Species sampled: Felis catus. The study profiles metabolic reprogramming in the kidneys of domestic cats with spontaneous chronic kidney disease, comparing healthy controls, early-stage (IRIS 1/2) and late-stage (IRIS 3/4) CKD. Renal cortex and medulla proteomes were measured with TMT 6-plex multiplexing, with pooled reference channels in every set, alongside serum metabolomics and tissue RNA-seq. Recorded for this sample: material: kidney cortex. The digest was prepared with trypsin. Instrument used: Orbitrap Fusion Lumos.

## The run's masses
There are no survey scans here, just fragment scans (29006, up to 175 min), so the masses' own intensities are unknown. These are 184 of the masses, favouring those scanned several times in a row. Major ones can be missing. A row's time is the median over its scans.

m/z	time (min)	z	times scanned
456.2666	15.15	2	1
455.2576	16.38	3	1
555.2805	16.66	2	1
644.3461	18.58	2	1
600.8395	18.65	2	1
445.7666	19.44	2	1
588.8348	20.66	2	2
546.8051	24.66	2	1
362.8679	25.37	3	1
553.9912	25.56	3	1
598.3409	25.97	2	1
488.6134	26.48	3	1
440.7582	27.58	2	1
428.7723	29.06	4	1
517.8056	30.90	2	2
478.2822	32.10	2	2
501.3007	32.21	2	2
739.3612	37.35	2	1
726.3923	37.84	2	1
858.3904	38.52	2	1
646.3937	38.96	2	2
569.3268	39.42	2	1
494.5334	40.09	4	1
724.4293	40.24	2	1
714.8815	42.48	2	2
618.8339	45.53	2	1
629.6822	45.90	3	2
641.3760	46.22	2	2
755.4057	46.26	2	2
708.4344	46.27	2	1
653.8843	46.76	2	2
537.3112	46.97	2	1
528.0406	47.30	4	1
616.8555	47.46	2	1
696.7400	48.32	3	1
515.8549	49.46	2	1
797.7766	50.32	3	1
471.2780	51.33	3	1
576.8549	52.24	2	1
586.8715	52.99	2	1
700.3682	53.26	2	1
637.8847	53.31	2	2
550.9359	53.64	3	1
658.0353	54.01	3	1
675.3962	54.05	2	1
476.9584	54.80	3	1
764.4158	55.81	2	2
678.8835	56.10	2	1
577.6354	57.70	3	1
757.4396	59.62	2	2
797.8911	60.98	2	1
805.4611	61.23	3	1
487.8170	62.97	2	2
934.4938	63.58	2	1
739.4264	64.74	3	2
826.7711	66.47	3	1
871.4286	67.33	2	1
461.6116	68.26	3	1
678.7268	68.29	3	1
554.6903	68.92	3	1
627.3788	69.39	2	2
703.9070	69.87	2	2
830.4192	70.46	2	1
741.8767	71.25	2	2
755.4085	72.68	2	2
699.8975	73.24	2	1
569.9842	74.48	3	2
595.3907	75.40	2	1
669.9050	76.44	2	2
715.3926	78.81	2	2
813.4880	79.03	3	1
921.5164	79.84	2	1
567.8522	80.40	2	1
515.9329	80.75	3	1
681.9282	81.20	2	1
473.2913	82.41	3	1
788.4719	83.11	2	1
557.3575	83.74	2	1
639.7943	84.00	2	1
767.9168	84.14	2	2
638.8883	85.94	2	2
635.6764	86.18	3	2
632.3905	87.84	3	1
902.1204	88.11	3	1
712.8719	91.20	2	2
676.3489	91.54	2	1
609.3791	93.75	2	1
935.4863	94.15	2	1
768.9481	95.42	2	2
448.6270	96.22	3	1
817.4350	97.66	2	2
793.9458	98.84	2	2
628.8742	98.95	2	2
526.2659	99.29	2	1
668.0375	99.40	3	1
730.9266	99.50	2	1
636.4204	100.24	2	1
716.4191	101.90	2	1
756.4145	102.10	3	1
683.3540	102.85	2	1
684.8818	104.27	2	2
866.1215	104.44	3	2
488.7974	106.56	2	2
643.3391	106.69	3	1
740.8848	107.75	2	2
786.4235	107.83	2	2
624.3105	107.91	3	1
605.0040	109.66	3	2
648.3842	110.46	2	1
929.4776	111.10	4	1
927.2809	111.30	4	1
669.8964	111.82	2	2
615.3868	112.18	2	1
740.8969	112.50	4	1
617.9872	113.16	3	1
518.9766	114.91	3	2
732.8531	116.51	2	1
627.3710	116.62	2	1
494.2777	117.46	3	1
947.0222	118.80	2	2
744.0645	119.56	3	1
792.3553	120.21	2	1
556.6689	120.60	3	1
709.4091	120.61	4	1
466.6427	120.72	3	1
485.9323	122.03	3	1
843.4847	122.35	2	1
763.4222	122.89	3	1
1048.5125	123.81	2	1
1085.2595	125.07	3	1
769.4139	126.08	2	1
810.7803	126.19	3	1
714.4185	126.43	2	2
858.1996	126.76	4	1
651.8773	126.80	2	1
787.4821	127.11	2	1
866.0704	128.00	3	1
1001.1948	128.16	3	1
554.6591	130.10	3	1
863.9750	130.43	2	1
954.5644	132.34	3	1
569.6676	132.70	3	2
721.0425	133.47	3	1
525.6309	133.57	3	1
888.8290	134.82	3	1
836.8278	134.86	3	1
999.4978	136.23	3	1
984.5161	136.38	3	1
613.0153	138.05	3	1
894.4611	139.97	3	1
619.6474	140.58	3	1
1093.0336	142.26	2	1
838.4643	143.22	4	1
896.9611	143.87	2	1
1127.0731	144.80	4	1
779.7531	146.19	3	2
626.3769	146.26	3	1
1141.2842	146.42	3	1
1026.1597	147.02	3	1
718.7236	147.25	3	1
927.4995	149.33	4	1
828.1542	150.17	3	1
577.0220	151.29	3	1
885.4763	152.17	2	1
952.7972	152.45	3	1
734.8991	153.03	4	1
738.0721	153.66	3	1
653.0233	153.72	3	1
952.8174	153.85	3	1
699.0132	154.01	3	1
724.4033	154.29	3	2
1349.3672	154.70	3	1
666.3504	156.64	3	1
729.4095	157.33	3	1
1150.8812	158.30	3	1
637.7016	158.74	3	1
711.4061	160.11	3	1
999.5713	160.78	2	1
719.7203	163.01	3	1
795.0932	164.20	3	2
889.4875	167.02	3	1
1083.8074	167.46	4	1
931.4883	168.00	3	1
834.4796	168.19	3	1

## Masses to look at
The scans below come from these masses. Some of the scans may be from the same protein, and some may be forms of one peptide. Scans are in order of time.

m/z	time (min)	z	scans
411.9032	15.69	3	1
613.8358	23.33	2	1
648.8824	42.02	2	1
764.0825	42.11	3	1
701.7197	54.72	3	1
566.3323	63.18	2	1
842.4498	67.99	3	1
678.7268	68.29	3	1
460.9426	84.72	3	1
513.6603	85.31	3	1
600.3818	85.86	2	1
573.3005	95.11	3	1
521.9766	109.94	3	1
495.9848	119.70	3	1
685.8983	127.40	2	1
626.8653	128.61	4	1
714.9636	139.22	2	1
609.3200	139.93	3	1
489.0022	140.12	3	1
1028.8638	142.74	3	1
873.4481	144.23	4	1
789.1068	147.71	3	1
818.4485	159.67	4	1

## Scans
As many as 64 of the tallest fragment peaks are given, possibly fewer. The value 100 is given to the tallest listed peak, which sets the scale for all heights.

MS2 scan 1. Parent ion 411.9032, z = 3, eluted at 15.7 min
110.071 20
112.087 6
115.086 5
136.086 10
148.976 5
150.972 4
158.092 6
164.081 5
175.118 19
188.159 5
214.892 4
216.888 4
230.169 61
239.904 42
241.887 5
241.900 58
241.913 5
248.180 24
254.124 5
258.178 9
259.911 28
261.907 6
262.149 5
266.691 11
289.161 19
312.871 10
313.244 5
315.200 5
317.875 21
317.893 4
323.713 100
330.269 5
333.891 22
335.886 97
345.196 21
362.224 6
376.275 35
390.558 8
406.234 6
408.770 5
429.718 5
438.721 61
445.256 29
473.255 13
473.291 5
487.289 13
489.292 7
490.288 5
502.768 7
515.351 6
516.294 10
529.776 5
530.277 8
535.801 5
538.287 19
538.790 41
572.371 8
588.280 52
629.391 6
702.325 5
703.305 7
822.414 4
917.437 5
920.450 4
Fragment assignments: y1 at 376.275, y2^2 at 266.691, y4^2 at 323.713, y6^2 at 445.256, b1 at 345.196, b2 at 473.255, b3 at 588.280, b5 at 702.325, b6^2 at 429.718, y2-NH3 at 515.351, y2-NH3^2 at 258.178, y3-NH3 at 572.371, y4-NH3 at 629.391, y4-NH3^2 at 315.200, imm(R-NH3) at 112.087, cleaved tag at 230.169
Proposed peptide: [+229.1629]-DQDGGRK[+229.1629] (high, 98%)
Protein: Small ribosomal subunit protein eS19 (JPT2, A0ABI7Z5N7)

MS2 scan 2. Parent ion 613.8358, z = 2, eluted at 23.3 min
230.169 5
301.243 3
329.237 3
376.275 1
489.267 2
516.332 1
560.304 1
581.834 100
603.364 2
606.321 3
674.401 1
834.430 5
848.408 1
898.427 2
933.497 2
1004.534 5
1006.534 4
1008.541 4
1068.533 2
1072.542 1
Fragment assignments: y1 at 376.275, y6 at 898.427, b1 at 329.237, b2 at 489.267, b3 at 560.304, y3-CH4SO at 516.332, y4-CH4SO at 603.364, y5-CH4SO at 674.401, y6-CH4SO at 834.430, a1 at 301.243, p-CH4SO^2 at 581.834, cleaved tag at 230.169
Proposed peptide: [+229.1629]-VC[+57.0215]ASGM[+15.9949]K[+229.1629] (fairly high, 90%)
Protein: Acetyl-CoA acetyltransferase, mitochondrial (ACAT1, A0ABI7XE45)

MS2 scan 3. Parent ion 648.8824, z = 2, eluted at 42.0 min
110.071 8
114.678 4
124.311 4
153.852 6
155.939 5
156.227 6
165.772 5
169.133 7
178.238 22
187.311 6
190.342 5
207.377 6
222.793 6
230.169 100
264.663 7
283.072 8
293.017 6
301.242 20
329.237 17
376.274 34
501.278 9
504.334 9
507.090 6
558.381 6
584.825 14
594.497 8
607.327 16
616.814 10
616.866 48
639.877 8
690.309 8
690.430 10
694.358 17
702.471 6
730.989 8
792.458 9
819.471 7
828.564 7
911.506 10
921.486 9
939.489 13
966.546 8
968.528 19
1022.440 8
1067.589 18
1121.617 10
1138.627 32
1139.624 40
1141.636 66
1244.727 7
Fragment assignments: y1 at 376.274, y2 at 504.334, y4 at 690.430, y6 at 968.528, b1 at 329.237, b3 at 607.327, b6 at 921.486, a1 at 301.242, p-H2O^2 at 639.877, cleaved tag at 230.169
Proposed peptide: [+229.1629]-VYDVSQK[+229.1629] (fairly high, 85%) / something unlisted (very low, 15%)
Protein: Ceramide-1-phosphate transfer protein (CPTP, A0ABI8AKI2)

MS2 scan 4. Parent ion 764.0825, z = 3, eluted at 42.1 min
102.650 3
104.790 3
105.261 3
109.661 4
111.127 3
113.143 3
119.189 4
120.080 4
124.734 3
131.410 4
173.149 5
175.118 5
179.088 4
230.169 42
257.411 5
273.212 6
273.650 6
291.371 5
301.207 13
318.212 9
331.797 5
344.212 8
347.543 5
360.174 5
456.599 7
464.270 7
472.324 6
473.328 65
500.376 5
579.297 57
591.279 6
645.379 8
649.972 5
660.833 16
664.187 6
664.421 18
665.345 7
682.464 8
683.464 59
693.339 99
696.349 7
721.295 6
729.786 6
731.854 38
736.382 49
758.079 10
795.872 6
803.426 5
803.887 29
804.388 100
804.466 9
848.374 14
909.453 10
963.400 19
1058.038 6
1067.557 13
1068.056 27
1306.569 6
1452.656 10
Fragment assignments: y2 at 473.328, y4 at 683.464, y8^2 at 664.421, b1 at 344.212, b3 at 591.279, b6 at 848.374, b7 at 963.400, b8^2 at 660.833, b9^2 at 696.349, b11^2 at 804.388, b13^2 at 909.453, b11-NH3^2 at 795.872, p-H2O^3 at 758.079, int DK[+229.1629]AT at 645.379, cleaved tag at 230.169
Proposed peptide: [+229.1629]-NSC[+57.0215]AADDK[+229.1629]ATDPLPK[+229.1629] (high, 99%)
Protein: Glycine amidinotransferase (GATM, A0ABI8A4C5)

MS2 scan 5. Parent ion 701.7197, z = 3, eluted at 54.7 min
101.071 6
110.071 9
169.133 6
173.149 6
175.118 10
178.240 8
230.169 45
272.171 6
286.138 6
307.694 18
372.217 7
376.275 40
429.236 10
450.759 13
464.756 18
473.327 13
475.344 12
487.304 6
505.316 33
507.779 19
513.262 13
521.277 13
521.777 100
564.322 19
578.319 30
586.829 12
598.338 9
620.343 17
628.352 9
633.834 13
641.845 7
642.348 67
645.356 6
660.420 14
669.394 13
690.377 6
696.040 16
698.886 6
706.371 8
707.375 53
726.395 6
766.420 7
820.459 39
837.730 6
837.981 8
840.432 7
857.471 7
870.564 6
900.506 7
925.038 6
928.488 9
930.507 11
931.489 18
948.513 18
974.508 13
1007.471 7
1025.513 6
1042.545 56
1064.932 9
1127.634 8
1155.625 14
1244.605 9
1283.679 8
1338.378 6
Fragment assignments: y1 at 376.275, y2 at 505.316, y3 at 620.343, y4 at 707.375, y5 at 820.459, y6 at 948.513, b3^2 at 307.694, b4^2 at 372.217, b5 at 857.471, b5^2 at 429.236, b6^2 at 464.756, b7 at 1042.545, b7^2 at 521.777, b8 at 1155.625, b8^2 at 578.319, b9 at 1283.679, b9^2 at 642.348, b10^2 at 698.886, y2-H2O at 487.304, y6-H2O at 930.507, y6-NH3 at 931.489, b4-NH3 at 726.395, b5-NH3 at 840.432, b7-NH3 at 1025.513, b7-NH3^2 at 513.262, b9-NH3^2 at 633.834, b10-NH3^2 at 690.377, a8 at 1127.634, p-NH3^3 at 696.040, imm(Q) at 101.071, cleaved tag at 230.169
Proposed peptide: [+229.1629]-RLDENANIQLSDEK[+229.1629] (high, 99%)
Protein: Cytochrome P450 1A1 (CYP1A1, Q5KQT7)

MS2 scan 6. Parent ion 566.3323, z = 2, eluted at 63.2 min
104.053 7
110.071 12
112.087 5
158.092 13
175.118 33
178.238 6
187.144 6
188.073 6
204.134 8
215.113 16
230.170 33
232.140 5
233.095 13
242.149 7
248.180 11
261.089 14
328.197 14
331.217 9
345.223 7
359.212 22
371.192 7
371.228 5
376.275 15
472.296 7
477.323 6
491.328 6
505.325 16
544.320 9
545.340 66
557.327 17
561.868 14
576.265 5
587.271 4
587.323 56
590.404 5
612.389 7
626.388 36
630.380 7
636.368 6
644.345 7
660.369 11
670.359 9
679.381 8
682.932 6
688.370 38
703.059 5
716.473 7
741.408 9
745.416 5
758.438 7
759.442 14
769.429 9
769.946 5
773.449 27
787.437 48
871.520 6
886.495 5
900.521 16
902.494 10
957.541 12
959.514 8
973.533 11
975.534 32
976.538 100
Fragment assignments: y1 at 175.118, y2 at 232.140, y3 at 345.223, y5 at 545.340, y6 at 660.369, y7 at 773.449, b1 at 359.212, b2 at 472.296, b3 at 587.323, b4 at 688.370, b5 at 787.437, b6 at 900.521, b7 at 957.541, y1-NH3 at 158.092, y2-NH3 at 215.113, y3-NH3 at 328.197, b4-H2O at 670.359, b5-H2O at 769.429, a1 at 331.217, a5 at 759.442, p-H2O^2 at 557.327, int TVIG at 371.228, imm(R-NH3) at 112.087, cleaved tag at 230.170
Proposed peptide: [+229.1629]-ELDTVIGR (high, 99%)
Protein: Cytochrome P450 1A1 (CYP1A1, Q5KQT7)

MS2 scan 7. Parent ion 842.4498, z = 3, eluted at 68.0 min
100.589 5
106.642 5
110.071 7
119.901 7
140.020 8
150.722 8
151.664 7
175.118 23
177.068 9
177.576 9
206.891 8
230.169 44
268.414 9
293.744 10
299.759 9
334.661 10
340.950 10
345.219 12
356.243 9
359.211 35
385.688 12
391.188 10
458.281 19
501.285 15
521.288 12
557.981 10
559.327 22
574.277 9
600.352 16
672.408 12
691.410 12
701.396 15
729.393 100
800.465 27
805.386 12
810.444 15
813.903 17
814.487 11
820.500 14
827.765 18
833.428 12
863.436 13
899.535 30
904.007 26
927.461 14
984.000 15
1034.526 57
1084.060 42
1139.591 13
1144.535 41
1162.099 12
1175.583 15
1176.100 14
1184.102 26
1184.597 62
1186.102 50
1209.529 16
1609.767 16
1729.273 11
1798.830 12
Fragment assignments: y1 at 175.118, y3 at 391.188, y10 at 1144.535, y15^2 at 813.903, y16^2 at 863.436, y17^2 at 927.461, y18^2 at 984.000, y19^2 at 1034.526, y20^2 at 1084.060, b1 at 359.211, b2 at 458.281, b3 at 559.327, b4 at 672.408, b5 at 800.465, b6 at 899.535, b11^2 at 691.410, b15^2 at 904.007, b20^2 at 1176.100, y15-NH3 at 1609.767, y15-NH3^2 at 805.386, cleaved tag at 230.169
Proposed peptide: [+229.1629]-EVTIQVPAGTRPISQPC[+57.0215]ASER (high, 99%)
Protein: VWFA domain-containing protein (VWA8, A0ABI7Y807)

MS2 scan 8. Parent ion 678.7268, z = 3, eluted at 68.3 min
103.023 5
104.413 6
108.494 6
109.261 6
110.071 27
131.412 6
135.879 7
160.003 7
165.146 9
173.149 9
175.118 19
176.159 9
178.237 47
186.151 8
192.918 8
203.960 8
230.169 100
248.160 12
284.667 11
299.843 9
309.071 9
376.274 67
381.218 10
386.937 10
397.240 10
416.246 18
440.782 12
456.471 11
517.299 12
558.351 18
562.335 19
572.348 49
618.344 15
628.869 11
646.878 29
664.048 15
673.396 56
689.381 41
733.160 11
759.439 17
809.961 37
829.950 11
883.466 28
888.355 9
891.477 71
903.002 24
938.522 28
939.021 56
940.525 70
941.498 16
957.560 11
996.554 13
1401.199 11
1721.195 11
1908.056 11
Fragment assignments: y1 at 376.274, y3 at 562.335, y6 at 891.477, y8^2 at 673.396, y10^2 at 759.439, y11^2 at 809.961, b1 at 416.246, b2 at 517.299, b3 at 618.344, b4 at 689.381, b6^2 at 572.348, b11^2 at 829.950, cleaved tag at 230.169
Proposed peptide: [+229.1629]-WTTAPK[+229.1629]PTMADK[+229.1629] (high, 99%)
Protein: Glycine amidinotransferase (GATM, A0ABI8A4C5)

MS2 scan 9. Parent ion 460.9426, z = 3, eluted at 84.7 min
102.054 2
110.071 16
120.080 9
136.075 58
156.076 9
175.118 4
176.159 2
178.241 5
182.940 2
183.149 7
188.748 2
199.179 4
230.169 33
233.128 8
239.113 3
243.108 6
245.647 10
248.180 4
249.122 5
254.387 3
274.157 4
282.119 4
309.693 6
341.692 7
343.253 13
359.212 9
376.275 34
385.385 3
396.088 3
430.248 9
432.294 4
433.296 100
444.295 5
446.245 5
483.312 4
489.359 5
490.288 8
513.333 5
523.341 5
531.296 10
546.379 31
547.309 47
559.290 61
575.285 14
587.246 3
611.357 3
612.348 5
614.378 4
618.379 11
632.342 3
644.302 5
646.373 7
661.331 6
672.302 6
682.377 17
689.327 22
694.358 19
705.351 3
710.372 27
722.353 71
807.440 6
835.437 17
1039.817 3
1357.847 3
Fragment assignments: y1 at 376.275, y2 at 433.296, y3 at 546.379, b1 at 359.212, b2 at 430.248, b3 at 559.290, b4 at 722.353, b5 at 835.437, a3 at 531.296, a4 at 694.358, a5 at 807.440, imm(E) at 102.054, imm(Y) at 136.075, cleaved tag at 230.169
Proposed peptide: [+229.1629]-EAEYLIGK[+229.1629] (high, 99%)
Protein: Cytochrome P450 1A1 (CYP1A1, Q5KQT7)

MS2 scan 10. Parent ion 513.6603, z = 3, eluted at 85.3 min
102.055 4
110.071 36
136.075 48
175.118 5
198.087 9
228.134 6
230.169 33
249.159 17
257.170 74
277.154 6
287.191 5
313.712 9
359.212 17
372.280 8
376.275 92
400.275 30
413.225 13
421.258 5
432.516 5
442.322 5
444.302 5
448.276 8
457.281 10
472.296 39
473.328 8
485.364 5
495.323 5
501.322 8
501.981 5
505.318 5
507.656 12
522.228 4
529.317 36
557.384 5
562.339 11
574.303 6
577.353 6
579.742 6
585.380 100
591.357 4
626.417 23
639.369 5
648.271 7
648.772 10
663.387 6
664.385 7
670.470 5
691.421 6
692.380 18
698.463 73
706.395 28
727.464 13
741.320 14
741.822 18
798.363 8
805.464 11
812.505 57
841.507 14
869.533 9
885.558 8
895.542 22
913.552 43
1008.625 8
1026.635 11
Fragment assignments: y1 at 376.275, y2^2 at 257.170, y3 at 626.417, y3^2 at 313.712, y4 at 727.464, y5 at 841.507, y5^2 at 421.258, b1 at 359.212, b2 at 472.296, b3 at 585.380, b4 at 698.463, b5 at 812.505, b6 at 913.552, b7 at 1026.635, y2-H2O at 495.323, b6-H2O at 895.542, b7-H2O at 1008.625, a2 at 444.302, a3 at 557.384, a4 at 670.470, a6 at 885.558, p-H2O^3 at 507.656, int IN at 228.134, imm(E) at 102.055, imm(H) at 110.071, cleaved tag at 230.169
Proposed peptide: [+229.1629]-EILINTLHK[+229.1629] (high, 99%)
Protein: VWFA domain-containing protein (VWA8, A0ABI7Y807)

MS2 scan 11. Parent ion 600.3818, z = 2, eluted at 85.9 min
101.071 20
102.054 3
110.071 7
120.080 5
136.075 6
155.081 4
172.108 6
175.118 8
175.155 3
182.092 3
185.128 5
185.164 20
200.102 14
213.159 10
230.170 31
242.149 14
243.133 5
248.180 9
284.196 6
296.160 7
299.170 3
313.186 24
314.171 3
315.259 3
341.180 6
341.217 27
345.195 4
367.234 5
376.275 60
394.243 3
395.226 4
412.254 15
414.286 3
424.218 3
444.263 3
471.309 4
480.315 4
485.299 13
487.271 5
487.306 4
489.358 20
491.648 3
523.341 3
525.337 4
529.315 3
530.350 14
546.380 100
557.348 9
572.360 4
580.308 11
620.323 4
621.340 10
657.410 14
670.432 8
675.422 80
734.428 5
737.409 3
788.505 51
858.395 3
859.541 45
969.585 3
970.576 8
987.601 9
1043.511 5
Fragment assignments: y1 at 376.275, y2 at 489.358, y3 at 546.380, y4 at 675.422, y5 at 788.505, y6 at 859.541, y7 at 987.601, b2 at 213.159, b3 at 341.217, b4 at 412.254, b5 at 525.337, y4-H2O at 657.410, y7-H2O at 969.585, y7-NH3 at 970.576, y7-H2O^2 at 485.299, b4-H2O at 394.243, b4-NH3 at 395.226, a2 at 185.164, int QA-CO at 172.108, int AL at 185.128, int QA at 200.102, int LQ at 242.149, int LE at 243.133, int ALE-H2O at 296.160, int LQA at 313.186, int ALE at 314.171, imm(Q) at 101.071, imm(E) at 102.054, cleaved tag at 230.170
Proposed peptide: VLQALEGLK[+229.1629] (high, 99%)
Protein: Small ribosomal subunit protein eS19 (JPT2, A0ABI7Z5N7)

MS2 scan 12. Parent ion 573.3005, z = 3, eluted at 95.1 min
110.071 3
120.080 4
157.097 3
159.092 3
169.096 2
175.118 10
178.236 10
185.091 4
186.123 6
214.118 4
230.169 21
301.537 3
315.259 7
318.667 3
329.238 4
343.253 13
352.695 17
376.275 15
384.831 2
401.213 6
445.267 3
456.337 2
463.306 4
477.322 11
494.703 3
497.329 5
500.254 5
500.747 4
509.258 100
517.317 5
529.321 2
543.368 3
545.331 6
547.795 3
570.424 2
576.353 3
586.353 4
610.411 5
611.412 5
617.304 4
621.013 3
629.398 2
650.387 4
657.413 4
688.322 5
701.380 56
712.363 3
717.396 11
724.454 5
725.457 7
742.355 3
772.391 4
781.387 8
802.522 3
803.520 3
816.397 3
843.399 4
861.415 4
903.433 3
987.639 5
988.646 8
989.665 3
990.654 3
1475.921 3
Fragment assignments: y1 at 175.118, y3 at 401.213, y5^2 at 352.695, y8^2 at 509.258, y11^2 at 688.322, b1 at 343.253, b3 at 586.353, b4 at 701.380, b11^2 at 772.391, y6-NH3 at 816.397, y7-NH3 at 903.433, y8-H2O^2 at 500.254, y8-NH3^2 at 500.747, a1 at 315.259, int PS-CO at 157.097, int PS at 185.091, int PSEFR at 617.304, imm(F) at 120.080, imm(W) at 159.092, cleaved tag at 230.169
Proposed peptide: [+229.1629]-LWGDPSEFRPER (fairly high, 95%)
Protein: Cytochrome P450 1A1 (CYP1A1, Q5KQT7)

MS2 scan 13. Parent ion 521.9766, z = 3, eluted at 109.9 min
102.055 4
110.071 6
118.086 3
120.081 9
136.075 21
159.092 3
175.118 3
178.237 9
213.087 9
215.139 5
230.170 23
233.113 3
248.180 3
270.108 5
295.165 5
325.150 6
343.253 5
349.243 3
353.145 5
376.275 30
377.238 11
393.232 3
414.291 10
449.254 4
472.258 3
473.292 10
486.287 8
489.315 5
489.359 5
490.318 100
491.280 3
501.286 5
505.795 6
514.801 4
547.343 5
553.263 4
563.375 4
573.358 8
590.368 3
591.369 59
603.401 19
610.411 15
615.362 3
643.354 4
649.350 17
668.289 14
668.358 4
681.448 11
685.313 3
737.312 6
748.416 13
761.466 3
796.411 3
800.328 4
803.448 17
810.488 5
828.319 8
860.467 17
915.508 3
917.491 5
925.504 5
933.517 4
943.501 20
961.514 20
Fragment assignments: y1 at 376.275, y3 at 603.401, y5 at 761.466, b1 at 377.238, b2 at 490.318, b3 at 591.369, b5 at 803.448, b6 at 860.467, b7 at 961.514, y2-NH3 at 473.292, b3-H2O at 573.358, b7-H2O at 943.501, a1 at 349.243, a3 at 563.375, a7 at 933.517, int PD at 213.087, int LT at 215.139, int PDG at 270.108, imm(F) at 120.081, cleaved tag at 230.170
Proposed peptide: [+229.1629]-FLTPDGTINK[+229.1629] (high, 99%)
Protein: Cytochrome P450 1A1 (CYP1A1, Q5KQT7)

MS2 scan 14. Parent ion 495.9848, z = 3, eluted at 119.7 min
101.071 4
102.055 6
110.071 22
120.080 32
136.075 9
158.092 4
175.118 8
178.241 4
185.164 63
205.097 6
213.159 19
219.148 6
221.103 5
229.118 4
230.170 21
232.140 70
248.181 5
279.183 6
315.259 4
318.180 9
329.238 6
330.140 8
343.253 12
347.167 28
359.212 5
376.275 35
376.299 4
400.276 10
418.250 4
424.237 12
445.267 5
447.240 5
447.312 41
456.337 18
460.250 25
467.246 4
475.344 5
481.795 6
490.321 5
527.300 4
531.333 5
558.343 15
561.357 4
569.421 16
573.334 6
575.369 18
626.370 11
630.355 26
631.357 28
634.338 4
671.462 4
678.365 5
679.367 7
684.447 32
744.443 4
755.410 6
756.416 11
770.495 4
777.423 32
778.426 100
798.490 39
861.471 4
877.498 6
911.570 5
Fragment assignments: y1 at 376.275, y2 at 447.312, y3 at 575.369, b1 at 343.253, b2 at 456.337, b3 at 569.421, b4 at 684.447, b5 at 798.490, b6 at 911.570, y3-NH3 at 558.343, a1 at 315.259, a5 at 770.495, imm(Q) at 101.071, cleaved tag at 230.170
Proposed peptide: [+229.1629]-IILDNLQAK[+229.1629] (high, 99%)
Protein: VWFA domain-containing protein (VWA8, A0ABI7Y807)

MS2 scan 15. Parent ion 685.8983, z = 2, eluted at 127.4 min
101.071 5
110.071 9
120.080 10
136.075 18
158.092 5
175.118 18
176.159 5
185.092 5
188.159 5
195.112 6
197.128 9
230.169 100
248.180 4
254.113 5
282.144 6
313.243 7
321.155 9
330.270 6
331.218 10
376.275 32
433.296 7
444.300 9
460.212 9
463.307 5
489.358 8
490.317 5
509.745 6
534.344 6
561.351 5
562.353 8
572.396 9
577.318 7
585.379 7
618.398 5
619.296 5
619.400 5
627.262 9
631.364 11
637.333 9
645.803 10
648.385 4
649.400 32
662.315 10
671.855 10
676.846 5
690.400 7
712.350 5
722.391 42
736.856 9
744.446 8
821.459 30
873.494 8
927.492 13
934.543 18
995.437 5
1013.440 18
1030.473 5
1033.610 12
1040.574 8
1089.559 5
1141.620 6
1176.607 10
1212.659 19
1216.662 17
Fragment assignments: y1 at 175.118, y5 at 649.400, y7 at 927.492, y8 at 1040.574, b1 at 331.218, b2 at 444.300, b4 at 722.391, b5 at 821.459, b6 at 934.543, b7 at 1033.610, y1-NH3 at 158.092, y2-NH3 at 321.155, imm(Y) at 136.075, cleaved tag at 230.169
Proposed peptide: [+229.1629]-TLYDVIVYR (high, 99%)
Protein: CAF17 C-terminal domain-containing protein (IBA57, A0ABI7ZZ04)

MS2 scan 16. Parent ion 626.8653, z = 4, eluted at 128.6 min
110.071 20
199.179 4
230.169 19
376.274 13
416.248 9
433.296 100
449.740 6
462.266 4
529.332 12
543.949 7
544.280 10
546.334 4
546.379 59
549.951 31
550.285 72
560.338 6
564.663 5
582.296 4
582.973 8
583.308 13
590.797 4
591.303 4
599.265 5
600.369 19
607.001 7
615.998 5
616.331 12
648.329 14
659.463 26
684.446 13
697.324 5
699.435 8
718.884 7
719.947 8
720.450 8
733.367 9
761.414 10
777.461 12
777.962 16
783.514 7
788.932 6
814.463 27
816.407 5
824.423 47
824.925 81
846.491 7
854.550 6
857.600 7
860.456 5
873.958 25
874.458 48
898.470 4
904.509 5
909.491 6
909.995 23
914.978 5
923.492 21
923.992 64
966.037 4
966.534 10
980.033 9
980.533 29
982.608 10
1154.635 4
Fragment assignments: y1 at 376.274, y2 at 433.296, y3 at 546.379, y4 at 659.463, y6 at 857.600, y11^2 at 719.947, y12^2 at 777.461, b1 at 416.248, b2 at 529.332, b3 at 600.369, b4 at 699.435, b5 at 814.463, b8^2 at 590.797, b12^2 at 824.423, b12^3 at 549.951, b13^2 at 873.958, b13^3 at 582.973, b14^2 at 923.492, b14^3 at 615.998, b15^2 at 980.033, b14-NH3^2 at 914.978, imm(H) at 110.071, cleaved tag at 230.169, b13^3 M+1 at 583.308, b8^2 M+1 at 591.303, y11^2 M+1 at 720.450, y12^2 M+1 at 777.962, b12^2 M+1 at 824.925, b13^2 M+1 at 874.458
Proposed peptide: [+229.1629]-WLAVDHDNVRPDVVLLGK[+229.1629] (high, 99%)
Protein: Ornithine aminotransferase (OAT, A0ABI7WPF8)
Probably co-isolated: [+229.1629]-LVLEVAQHLGESTVR, charge 3, m/z 627.36; its peaks: y4 at 462.266, y6 at 648.329, b4 at 684.446, y7 at 761.414, b5 at 783.514, b6 at 854.550, y8 at 898.470, b7 at 982.608

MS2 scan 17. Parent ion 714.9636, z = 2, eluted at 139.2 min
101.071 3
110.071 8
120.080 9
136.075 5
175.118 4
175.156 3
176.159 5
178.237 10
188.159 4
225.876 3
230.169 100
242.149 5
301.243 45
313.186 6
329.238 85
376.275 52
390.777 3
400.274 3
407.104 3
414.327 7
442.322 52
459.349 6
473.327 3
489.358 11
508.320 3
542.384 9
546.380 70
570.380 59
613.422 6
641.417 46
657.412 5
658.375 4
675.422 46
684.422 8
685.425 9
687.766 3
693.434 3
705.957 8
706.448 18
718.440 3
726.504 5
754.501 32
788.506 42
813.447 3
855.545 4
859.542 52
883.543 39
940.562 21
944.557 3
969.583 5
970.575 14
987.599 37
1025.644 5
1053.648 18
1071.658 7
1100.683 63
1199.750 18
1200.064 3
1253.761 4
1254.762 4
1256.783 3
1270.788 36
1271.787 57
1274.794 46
Compared with scan 11, the neutral mass is about 229.16 Da heavier. The peaks in common include that scan's y1, y2, y3, y4, y5, y6 and y7. Shifted by that mass: that scan's b2 to 442.322, b3 to 570.380, b4 to 641.417, b5 to 754.501.
Fragment assignments: y1 at 376.275, y2 at 489.358, y3 at 546.380, y4 at 675.422, y5 at 788.506, y6 at 859.542, y7 at 987.599, y8 at 1100.683, b1 at 329.238, b2 at 442.322, b3 at 570.380, b4 at 641.417, b5 at 754.501, b6 at 883.543, b7 at 940.562, b8 at 1053.648, y4-H2O at 657.412, y7-H2O at 969.583, y7-NH3 at 970.575, a1 at 301.243, a2 at 414.327, a3 at 542.384, a4 at 613.422, a5 at 726.504, a6 at 855.545, p-H2O^2 at 705.957, p-NH3^2 at 706.448, int LQ at 242.149, int LQA at 313.186, imm(Q) at 101.071, cleaved tag at 230.169
Proposed peptide: [+229.1629]-VLQALEGLK[+229.1629] (high, 99%)
Protein: Small ribosomal subunit protein eS19 (JPT2, A0ABI7Z5N7)

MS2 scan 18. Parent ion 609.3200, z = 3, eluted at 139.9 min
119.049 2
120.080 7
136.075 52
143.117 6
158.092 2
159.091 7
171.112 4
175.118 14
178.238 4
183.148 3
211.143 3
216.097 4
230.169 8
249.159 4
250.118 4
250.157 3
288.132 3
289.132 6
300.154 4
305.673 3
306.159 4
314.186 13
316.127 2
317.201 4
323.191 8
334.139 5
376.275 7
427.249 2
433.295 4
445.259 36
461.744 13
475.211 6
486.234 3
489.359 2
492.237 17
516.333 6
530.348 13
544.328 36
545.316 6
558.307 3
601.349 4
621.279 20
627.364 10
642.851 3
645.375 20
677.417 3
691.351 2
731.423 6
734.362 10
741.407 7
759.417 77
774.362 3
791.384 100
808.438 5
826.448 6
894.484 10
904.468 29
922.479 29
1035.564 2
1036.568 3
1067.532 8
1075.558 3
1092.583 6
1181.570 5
Fragment assignments: y1 at 175.118, y2 at 306.159, y3 at 492.237, y4 at 621.279, y5 at 734.362, y6 at 791.384, y7 at 904.468, y8 at 1067.532, y9 at 1181.570, y11^2 at 691.351, b1 at 317.201, b2 at 445.259, b3 at 544.328, b4 at 645.375, b5 at 759.417, b6 at 922.479, b7 at 1035.564, b8 at 1092.583, y1-NH3 at 158.092, y2-NH3 at 289.132, y3-NH3 at 475.211, y6-NH3 at 774.362, b2-H2O at 427.249, b4-H2O at 627.364, b5-H2O at 741.407, b8-NH3 at 1075.558, a3 at 516.333, a5 at 731.423, a6 at 894.484, int LG-CO at 143.117, int LG at 171.112, int TN at 216.097, int EW-CO at 288.132, int GIE at 300.154, int EW at 316.127, int GIEW at 486.234, imm(Y) at 136.075, imm(W) at 159.091, cleaved tag at 230.169, b7 M+1 at 1036.568
Proposed peptide: [+229.1629]-SQVTNYLGIEWMR (high, 99%)
Protein: Glycine amidinotransferase (GATM, A0ABI8A4C5)

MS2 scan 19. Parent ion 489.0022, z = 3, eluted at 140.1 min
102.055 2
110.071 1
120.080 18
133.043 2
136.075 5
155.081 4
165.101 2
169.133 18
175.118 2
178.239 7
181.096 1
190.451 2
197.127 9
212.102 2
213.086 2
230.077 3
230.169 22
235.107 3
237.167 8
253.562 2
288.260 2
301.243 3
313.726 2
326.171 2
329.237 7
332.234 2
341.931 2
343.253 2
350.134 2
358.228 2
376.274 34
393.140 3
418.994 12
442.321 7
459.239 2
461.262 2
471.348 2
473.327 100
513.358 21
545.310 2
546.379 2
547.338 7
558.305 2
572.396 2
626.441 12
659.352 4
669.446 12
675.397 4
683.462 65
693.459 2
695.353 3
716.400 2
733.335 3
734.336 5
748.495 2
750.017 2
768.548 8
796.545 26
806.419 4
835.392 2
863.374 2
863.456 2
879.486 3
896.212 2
Fragment assignments: y1 at 376.274, y2 at 473.327, y2^2 at 237.167, y3 at 572.396, y4 at 669.446, b1 at 329.237, b2 at 442.321, b3 at 513.358, b4 at 626.441, b5 at 683.462, b6 at 796.545, a1 at 301.243, a6 at 768.548, int PV-CO at 169.133, int PV at 197.127, cleaved tag at 230.169
Proposed peptide: [+229.1629]-VIALGLPVPK[+229.1629] (high, 99%)
Protein: VWFA domain-containing protein (VWA8, A0ABI7Y807)

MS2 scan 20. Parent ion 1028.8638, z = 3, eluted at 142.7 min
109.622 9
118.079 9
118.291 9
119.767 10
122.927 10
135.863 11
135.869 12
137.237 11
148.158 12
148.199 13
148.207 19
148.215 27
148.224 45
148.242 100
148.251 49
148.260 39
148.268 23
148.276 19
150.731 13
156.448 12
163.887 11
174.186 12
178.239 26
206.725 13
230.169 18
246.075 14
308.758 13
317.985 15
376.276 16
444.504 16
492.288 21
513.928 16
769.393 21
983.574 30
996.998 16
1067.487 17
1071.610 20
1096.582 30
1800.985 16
Fragment assignments: y1 at 376.276, y7 at 983.574, y7^2 at 492.288, b8 at 1096.582, cleaved tag at 230.169
Proposed peptide: [+229.1629]-EGVYTVFAPTNEAFQAM[+15.9949]PPGELNK[+229.1629] (low, 60%) / something unlisted (low, 40%)
Protein: Transforming growth factor-beta-induced protein ig-h3 (TGFBI, A0ABI7XVU6), if the peptide is right

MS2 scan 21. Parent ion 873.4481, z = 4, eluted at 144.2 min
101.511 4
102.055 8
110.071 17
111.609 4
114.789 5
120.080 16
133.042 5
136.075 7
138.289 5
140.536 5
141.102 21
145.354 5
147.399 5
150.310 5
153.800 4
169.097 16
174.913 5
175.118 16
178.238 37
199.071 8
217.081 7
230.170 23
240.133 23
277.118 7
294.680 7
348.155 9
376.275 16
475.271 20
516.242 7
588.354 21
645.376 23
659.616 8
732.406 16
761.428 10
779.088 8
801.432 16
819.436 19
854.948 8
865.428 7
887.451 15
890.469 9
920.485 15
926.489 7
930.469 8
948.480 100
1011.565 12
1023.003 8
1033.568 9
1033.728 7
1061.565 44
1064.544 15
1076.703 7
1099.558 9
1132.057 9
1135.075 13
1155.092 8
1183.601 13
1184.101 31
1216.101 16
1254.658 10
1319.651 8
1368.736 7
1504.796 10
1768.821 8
Fragment assignments: y1 at 175.118, b3 at 475.271, b4 at 588.354, b5 at 645.376, b6 at 732.406, b7 at 819.436, b8 at 948.480, b9 at 1061.565, y6-CH4SO at 761.428, y8-CH4SO at 1011.565, y10-CH4SO at 1254.658, y12-CH4SO at 1504.796, b7-H2O at 801.432, b8-H2O at 930.469, b21-H2O^2 at 1135.075, a8 at 920.485, a9 at 1033.568, int PAA at 240.133, int AFE at 348.155, int PAAFE at 516.242, imm(E) at 102.055, imm(H) at 110.071, imm(F) at 120.080, imm(Y) at 136.075, cleaved tag at 230.170
Proposed peptide: [+229.1629]-SGTIGSSELPAAFEAAGFHLNEHLYNM[+15.9949]IIR (fairly high, 90%)
Protein: EF-hand domain-containing protein (PCYOX1, A0ABI7ZTT2)

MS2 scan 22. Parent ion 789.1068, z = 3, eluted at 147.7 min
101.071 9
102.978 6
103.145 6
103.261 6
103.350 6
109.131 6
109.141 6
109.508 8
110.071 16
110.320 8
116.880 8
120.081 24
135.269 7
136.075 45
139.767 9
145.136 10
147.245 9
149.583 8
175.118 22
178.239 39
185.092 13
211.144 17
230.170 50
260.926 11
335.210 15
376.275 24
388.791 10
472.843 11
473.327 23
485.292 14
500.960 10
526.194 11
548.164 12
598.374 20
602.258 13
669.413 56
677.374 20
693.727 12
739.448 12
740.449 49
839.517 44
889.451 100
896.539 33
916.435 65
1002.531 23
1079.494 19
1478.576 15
Fragment assignments: y1 at 175.118, y5 at 677.374, y7 at 889.451, y8 at 1002.531, b3 at 485.292, b4 at 598.374, b5 at 669.413, b6 at 740.449, b7 at 839.517, b8 at 896.539, int PI at 211.144, int PDFNQ at 602.258, imm(Q) at 101.071, imm(F) at 120.081, cleaved tag at 230.170
Proposed peptide: [+229.1629]-SPALAAVGPIEQLPDFNQIR (high, 99%)
Protein: Mitochondrial-processing peptidase subunit beta (PMPCB, A0ABI7XW46)

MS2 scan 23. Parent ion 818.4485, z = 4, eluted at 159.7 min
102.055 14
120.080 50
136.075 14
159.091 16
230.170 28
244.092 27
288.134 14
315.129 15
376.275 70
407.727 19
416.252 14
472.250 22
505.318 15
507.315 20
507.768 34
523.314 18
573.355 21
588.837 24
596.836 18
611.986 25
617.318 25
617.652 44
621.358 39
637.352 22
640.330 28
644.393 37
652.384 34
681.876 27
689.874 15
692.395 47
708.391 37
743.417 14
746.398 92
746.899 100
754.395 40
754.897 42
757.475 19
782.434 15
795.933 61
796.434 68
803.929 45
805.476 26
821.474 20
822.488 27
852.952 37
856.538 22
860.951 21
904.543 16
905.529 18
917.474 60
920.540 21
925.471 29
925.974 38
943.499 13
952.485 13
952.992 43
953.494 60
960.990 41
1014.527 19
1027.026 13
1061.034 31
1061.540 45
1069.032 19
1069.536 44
Fragment assignments: y1 at 376.275, y2 at 507.315, y3 at 621.358, y4 at 692.395, y5 at 805.476, y6 at 904.543, b3^2 at 416.252, b5^2 at 523.314, b6^2 at 596.836, b7^2 at 689.874, b8^2 at 754.395, b9^2 at 803.929, b10^2 at 860.951, b11^2 at 925.471, b12^2 at 960.990, b12-NH3^2 at 952.485, b14-H2O^2 at 1069.032, b14-NH3^2 at 1069.536, int NEA at 315.129, imm(E) at 102.055, imm(F) at 120.080, imm(W) at 159.091, cleaved tag at 230.170, b8^2 M+1 at 754.897, b11^2 M+1 at 925.974
Proposed peptide: [+229.1629]-K[+229.1629]EDITM[+15.9949]WEVNEAFSLVVLANMK[+229.1629] (fairly high, 95%)
Protein: Acetyl-CoA acetyltransferase, mitochondrial (ACAT1, A0ABI7XE45)

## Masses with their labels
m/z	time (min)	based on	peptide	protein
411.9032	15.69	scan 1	[+229.1629]-DQDGGRK[+229.1629]	JPT2
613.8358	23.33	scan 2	[+229.1629]-VC[+57.0215]ASGM[+15.9949]K[+229.1629]	ACAT1
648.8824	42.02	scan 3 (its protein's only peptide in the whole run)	[+229.1629]-VYDVSQK[+229.1629]	CPTP (rests on one peptide)
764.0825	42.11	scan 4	[+229.1629]-NSC[+57.0215]AADDK[+229.1629]ATDPLPK[+229.1629]	GATM
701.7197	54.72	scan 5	[+229.1629]-RLDENANIQLSDEK[+229.1629]	CYP1A1
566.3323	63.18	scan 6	[+229.1629]-ELDTVIGR	CYP1A1
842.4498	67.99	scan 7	[+229.1629]-EVTIQVPAGTRPISQPC[+57.0215]ASER	VWA8
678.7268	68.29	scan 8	[+229.1629]-WTTAPK[+229.1629]PTMADK[+229.1629]	GATM
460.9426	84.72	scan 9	[+229.1629]-EAEYLIGK[+229.1629]	CYP1A1
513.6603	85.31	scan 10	[+229.1629]-EILINTLHK[+229.1629]	VWA8
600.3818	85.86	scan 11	VLQALEGLK[+229.1629]	JPT2
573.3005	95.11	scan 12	[+229.1629]-LWGDPSEFRPER	CYP1A1
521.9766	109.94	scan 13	[+229.1629]-FLTPDGTINK[+229.1629]	CYP1A1
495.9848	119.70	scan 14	[+229.1629]-IILDNLQAK[+229.1629]	VWA8
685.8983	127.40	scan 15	[+229.1629]-TLYDVIVYR	IBA57
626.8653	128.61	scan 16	[+229.1629]-WLAVDHDNVRPDVVLLGK[+229.1629]	OAT
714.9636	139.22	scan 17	[+229.1629]-VLQALEGLK[+229.1629]	JPT2
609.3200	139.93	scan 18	[+229.1629]-SQVTNYLGIEWMR	GATM
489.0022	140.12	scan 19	[+229.1629]-VIALGLPVPK[+229.1629]	VWA8
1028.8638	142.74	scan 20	[+229.1629]-EGVYTVFAPTNEAFQAM[+15.9949]PPGELNK[+229.1629] (uncertain)	TGFBI, if the peptide is right
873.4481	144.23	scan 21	[+229.1629]-SGTIGSSELPAAFEAAGFHLNEHLYNM[+15.9949]IIR	PCYOX1
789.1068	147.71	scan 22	[+229.1629]-SPALAAVGPIEQLPDFNQIR	PMPCB
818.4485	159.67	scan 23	[+229.1629]-K[+229.1629]EDITM[+15.9949]WEVNEAFSLVVLANMK[+229.1629]	ACAT1

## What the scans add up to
- Scans 1, 11 and 17: 2 peptides of Small ribosomal subunit protein eS19 (JPT2, A0ABI7Z5N7). These scans cover residues 123-131 and 136-142 of its 165 residues.
- Scans 2 and 23: 2 peptides of Acetyl-CoA acetyltransferase, mitochondrial (ACAT1, A0ABI7XE45). These scans cover residues 125-131 and 344-365 of its 427 residues.
- Scans 4, 8 and 18: 3 peptides of Glycine amidinotransferase (GATM, A0ABI8A4C5). These scans cover residues 80-94, 242-253 and 302-314 of its 455 residues.
- Scans 5, 6, 9, 12 and 13: 5 peptides of Cytochrome P450 1A1 (CYP1A1, Q5KQT7). These scans cover residues 171-178, 298-311, 351-358 and 425-446 of its 517 residues.
- Scans 7, 10, 14 and 19: 4 peptides of VWFA domain-containing protein (VWA8, A0ABI7Y807). These scans cover residues 238-247, 400-420, 1014-1022 and 1657-1665 of its 1906 residues.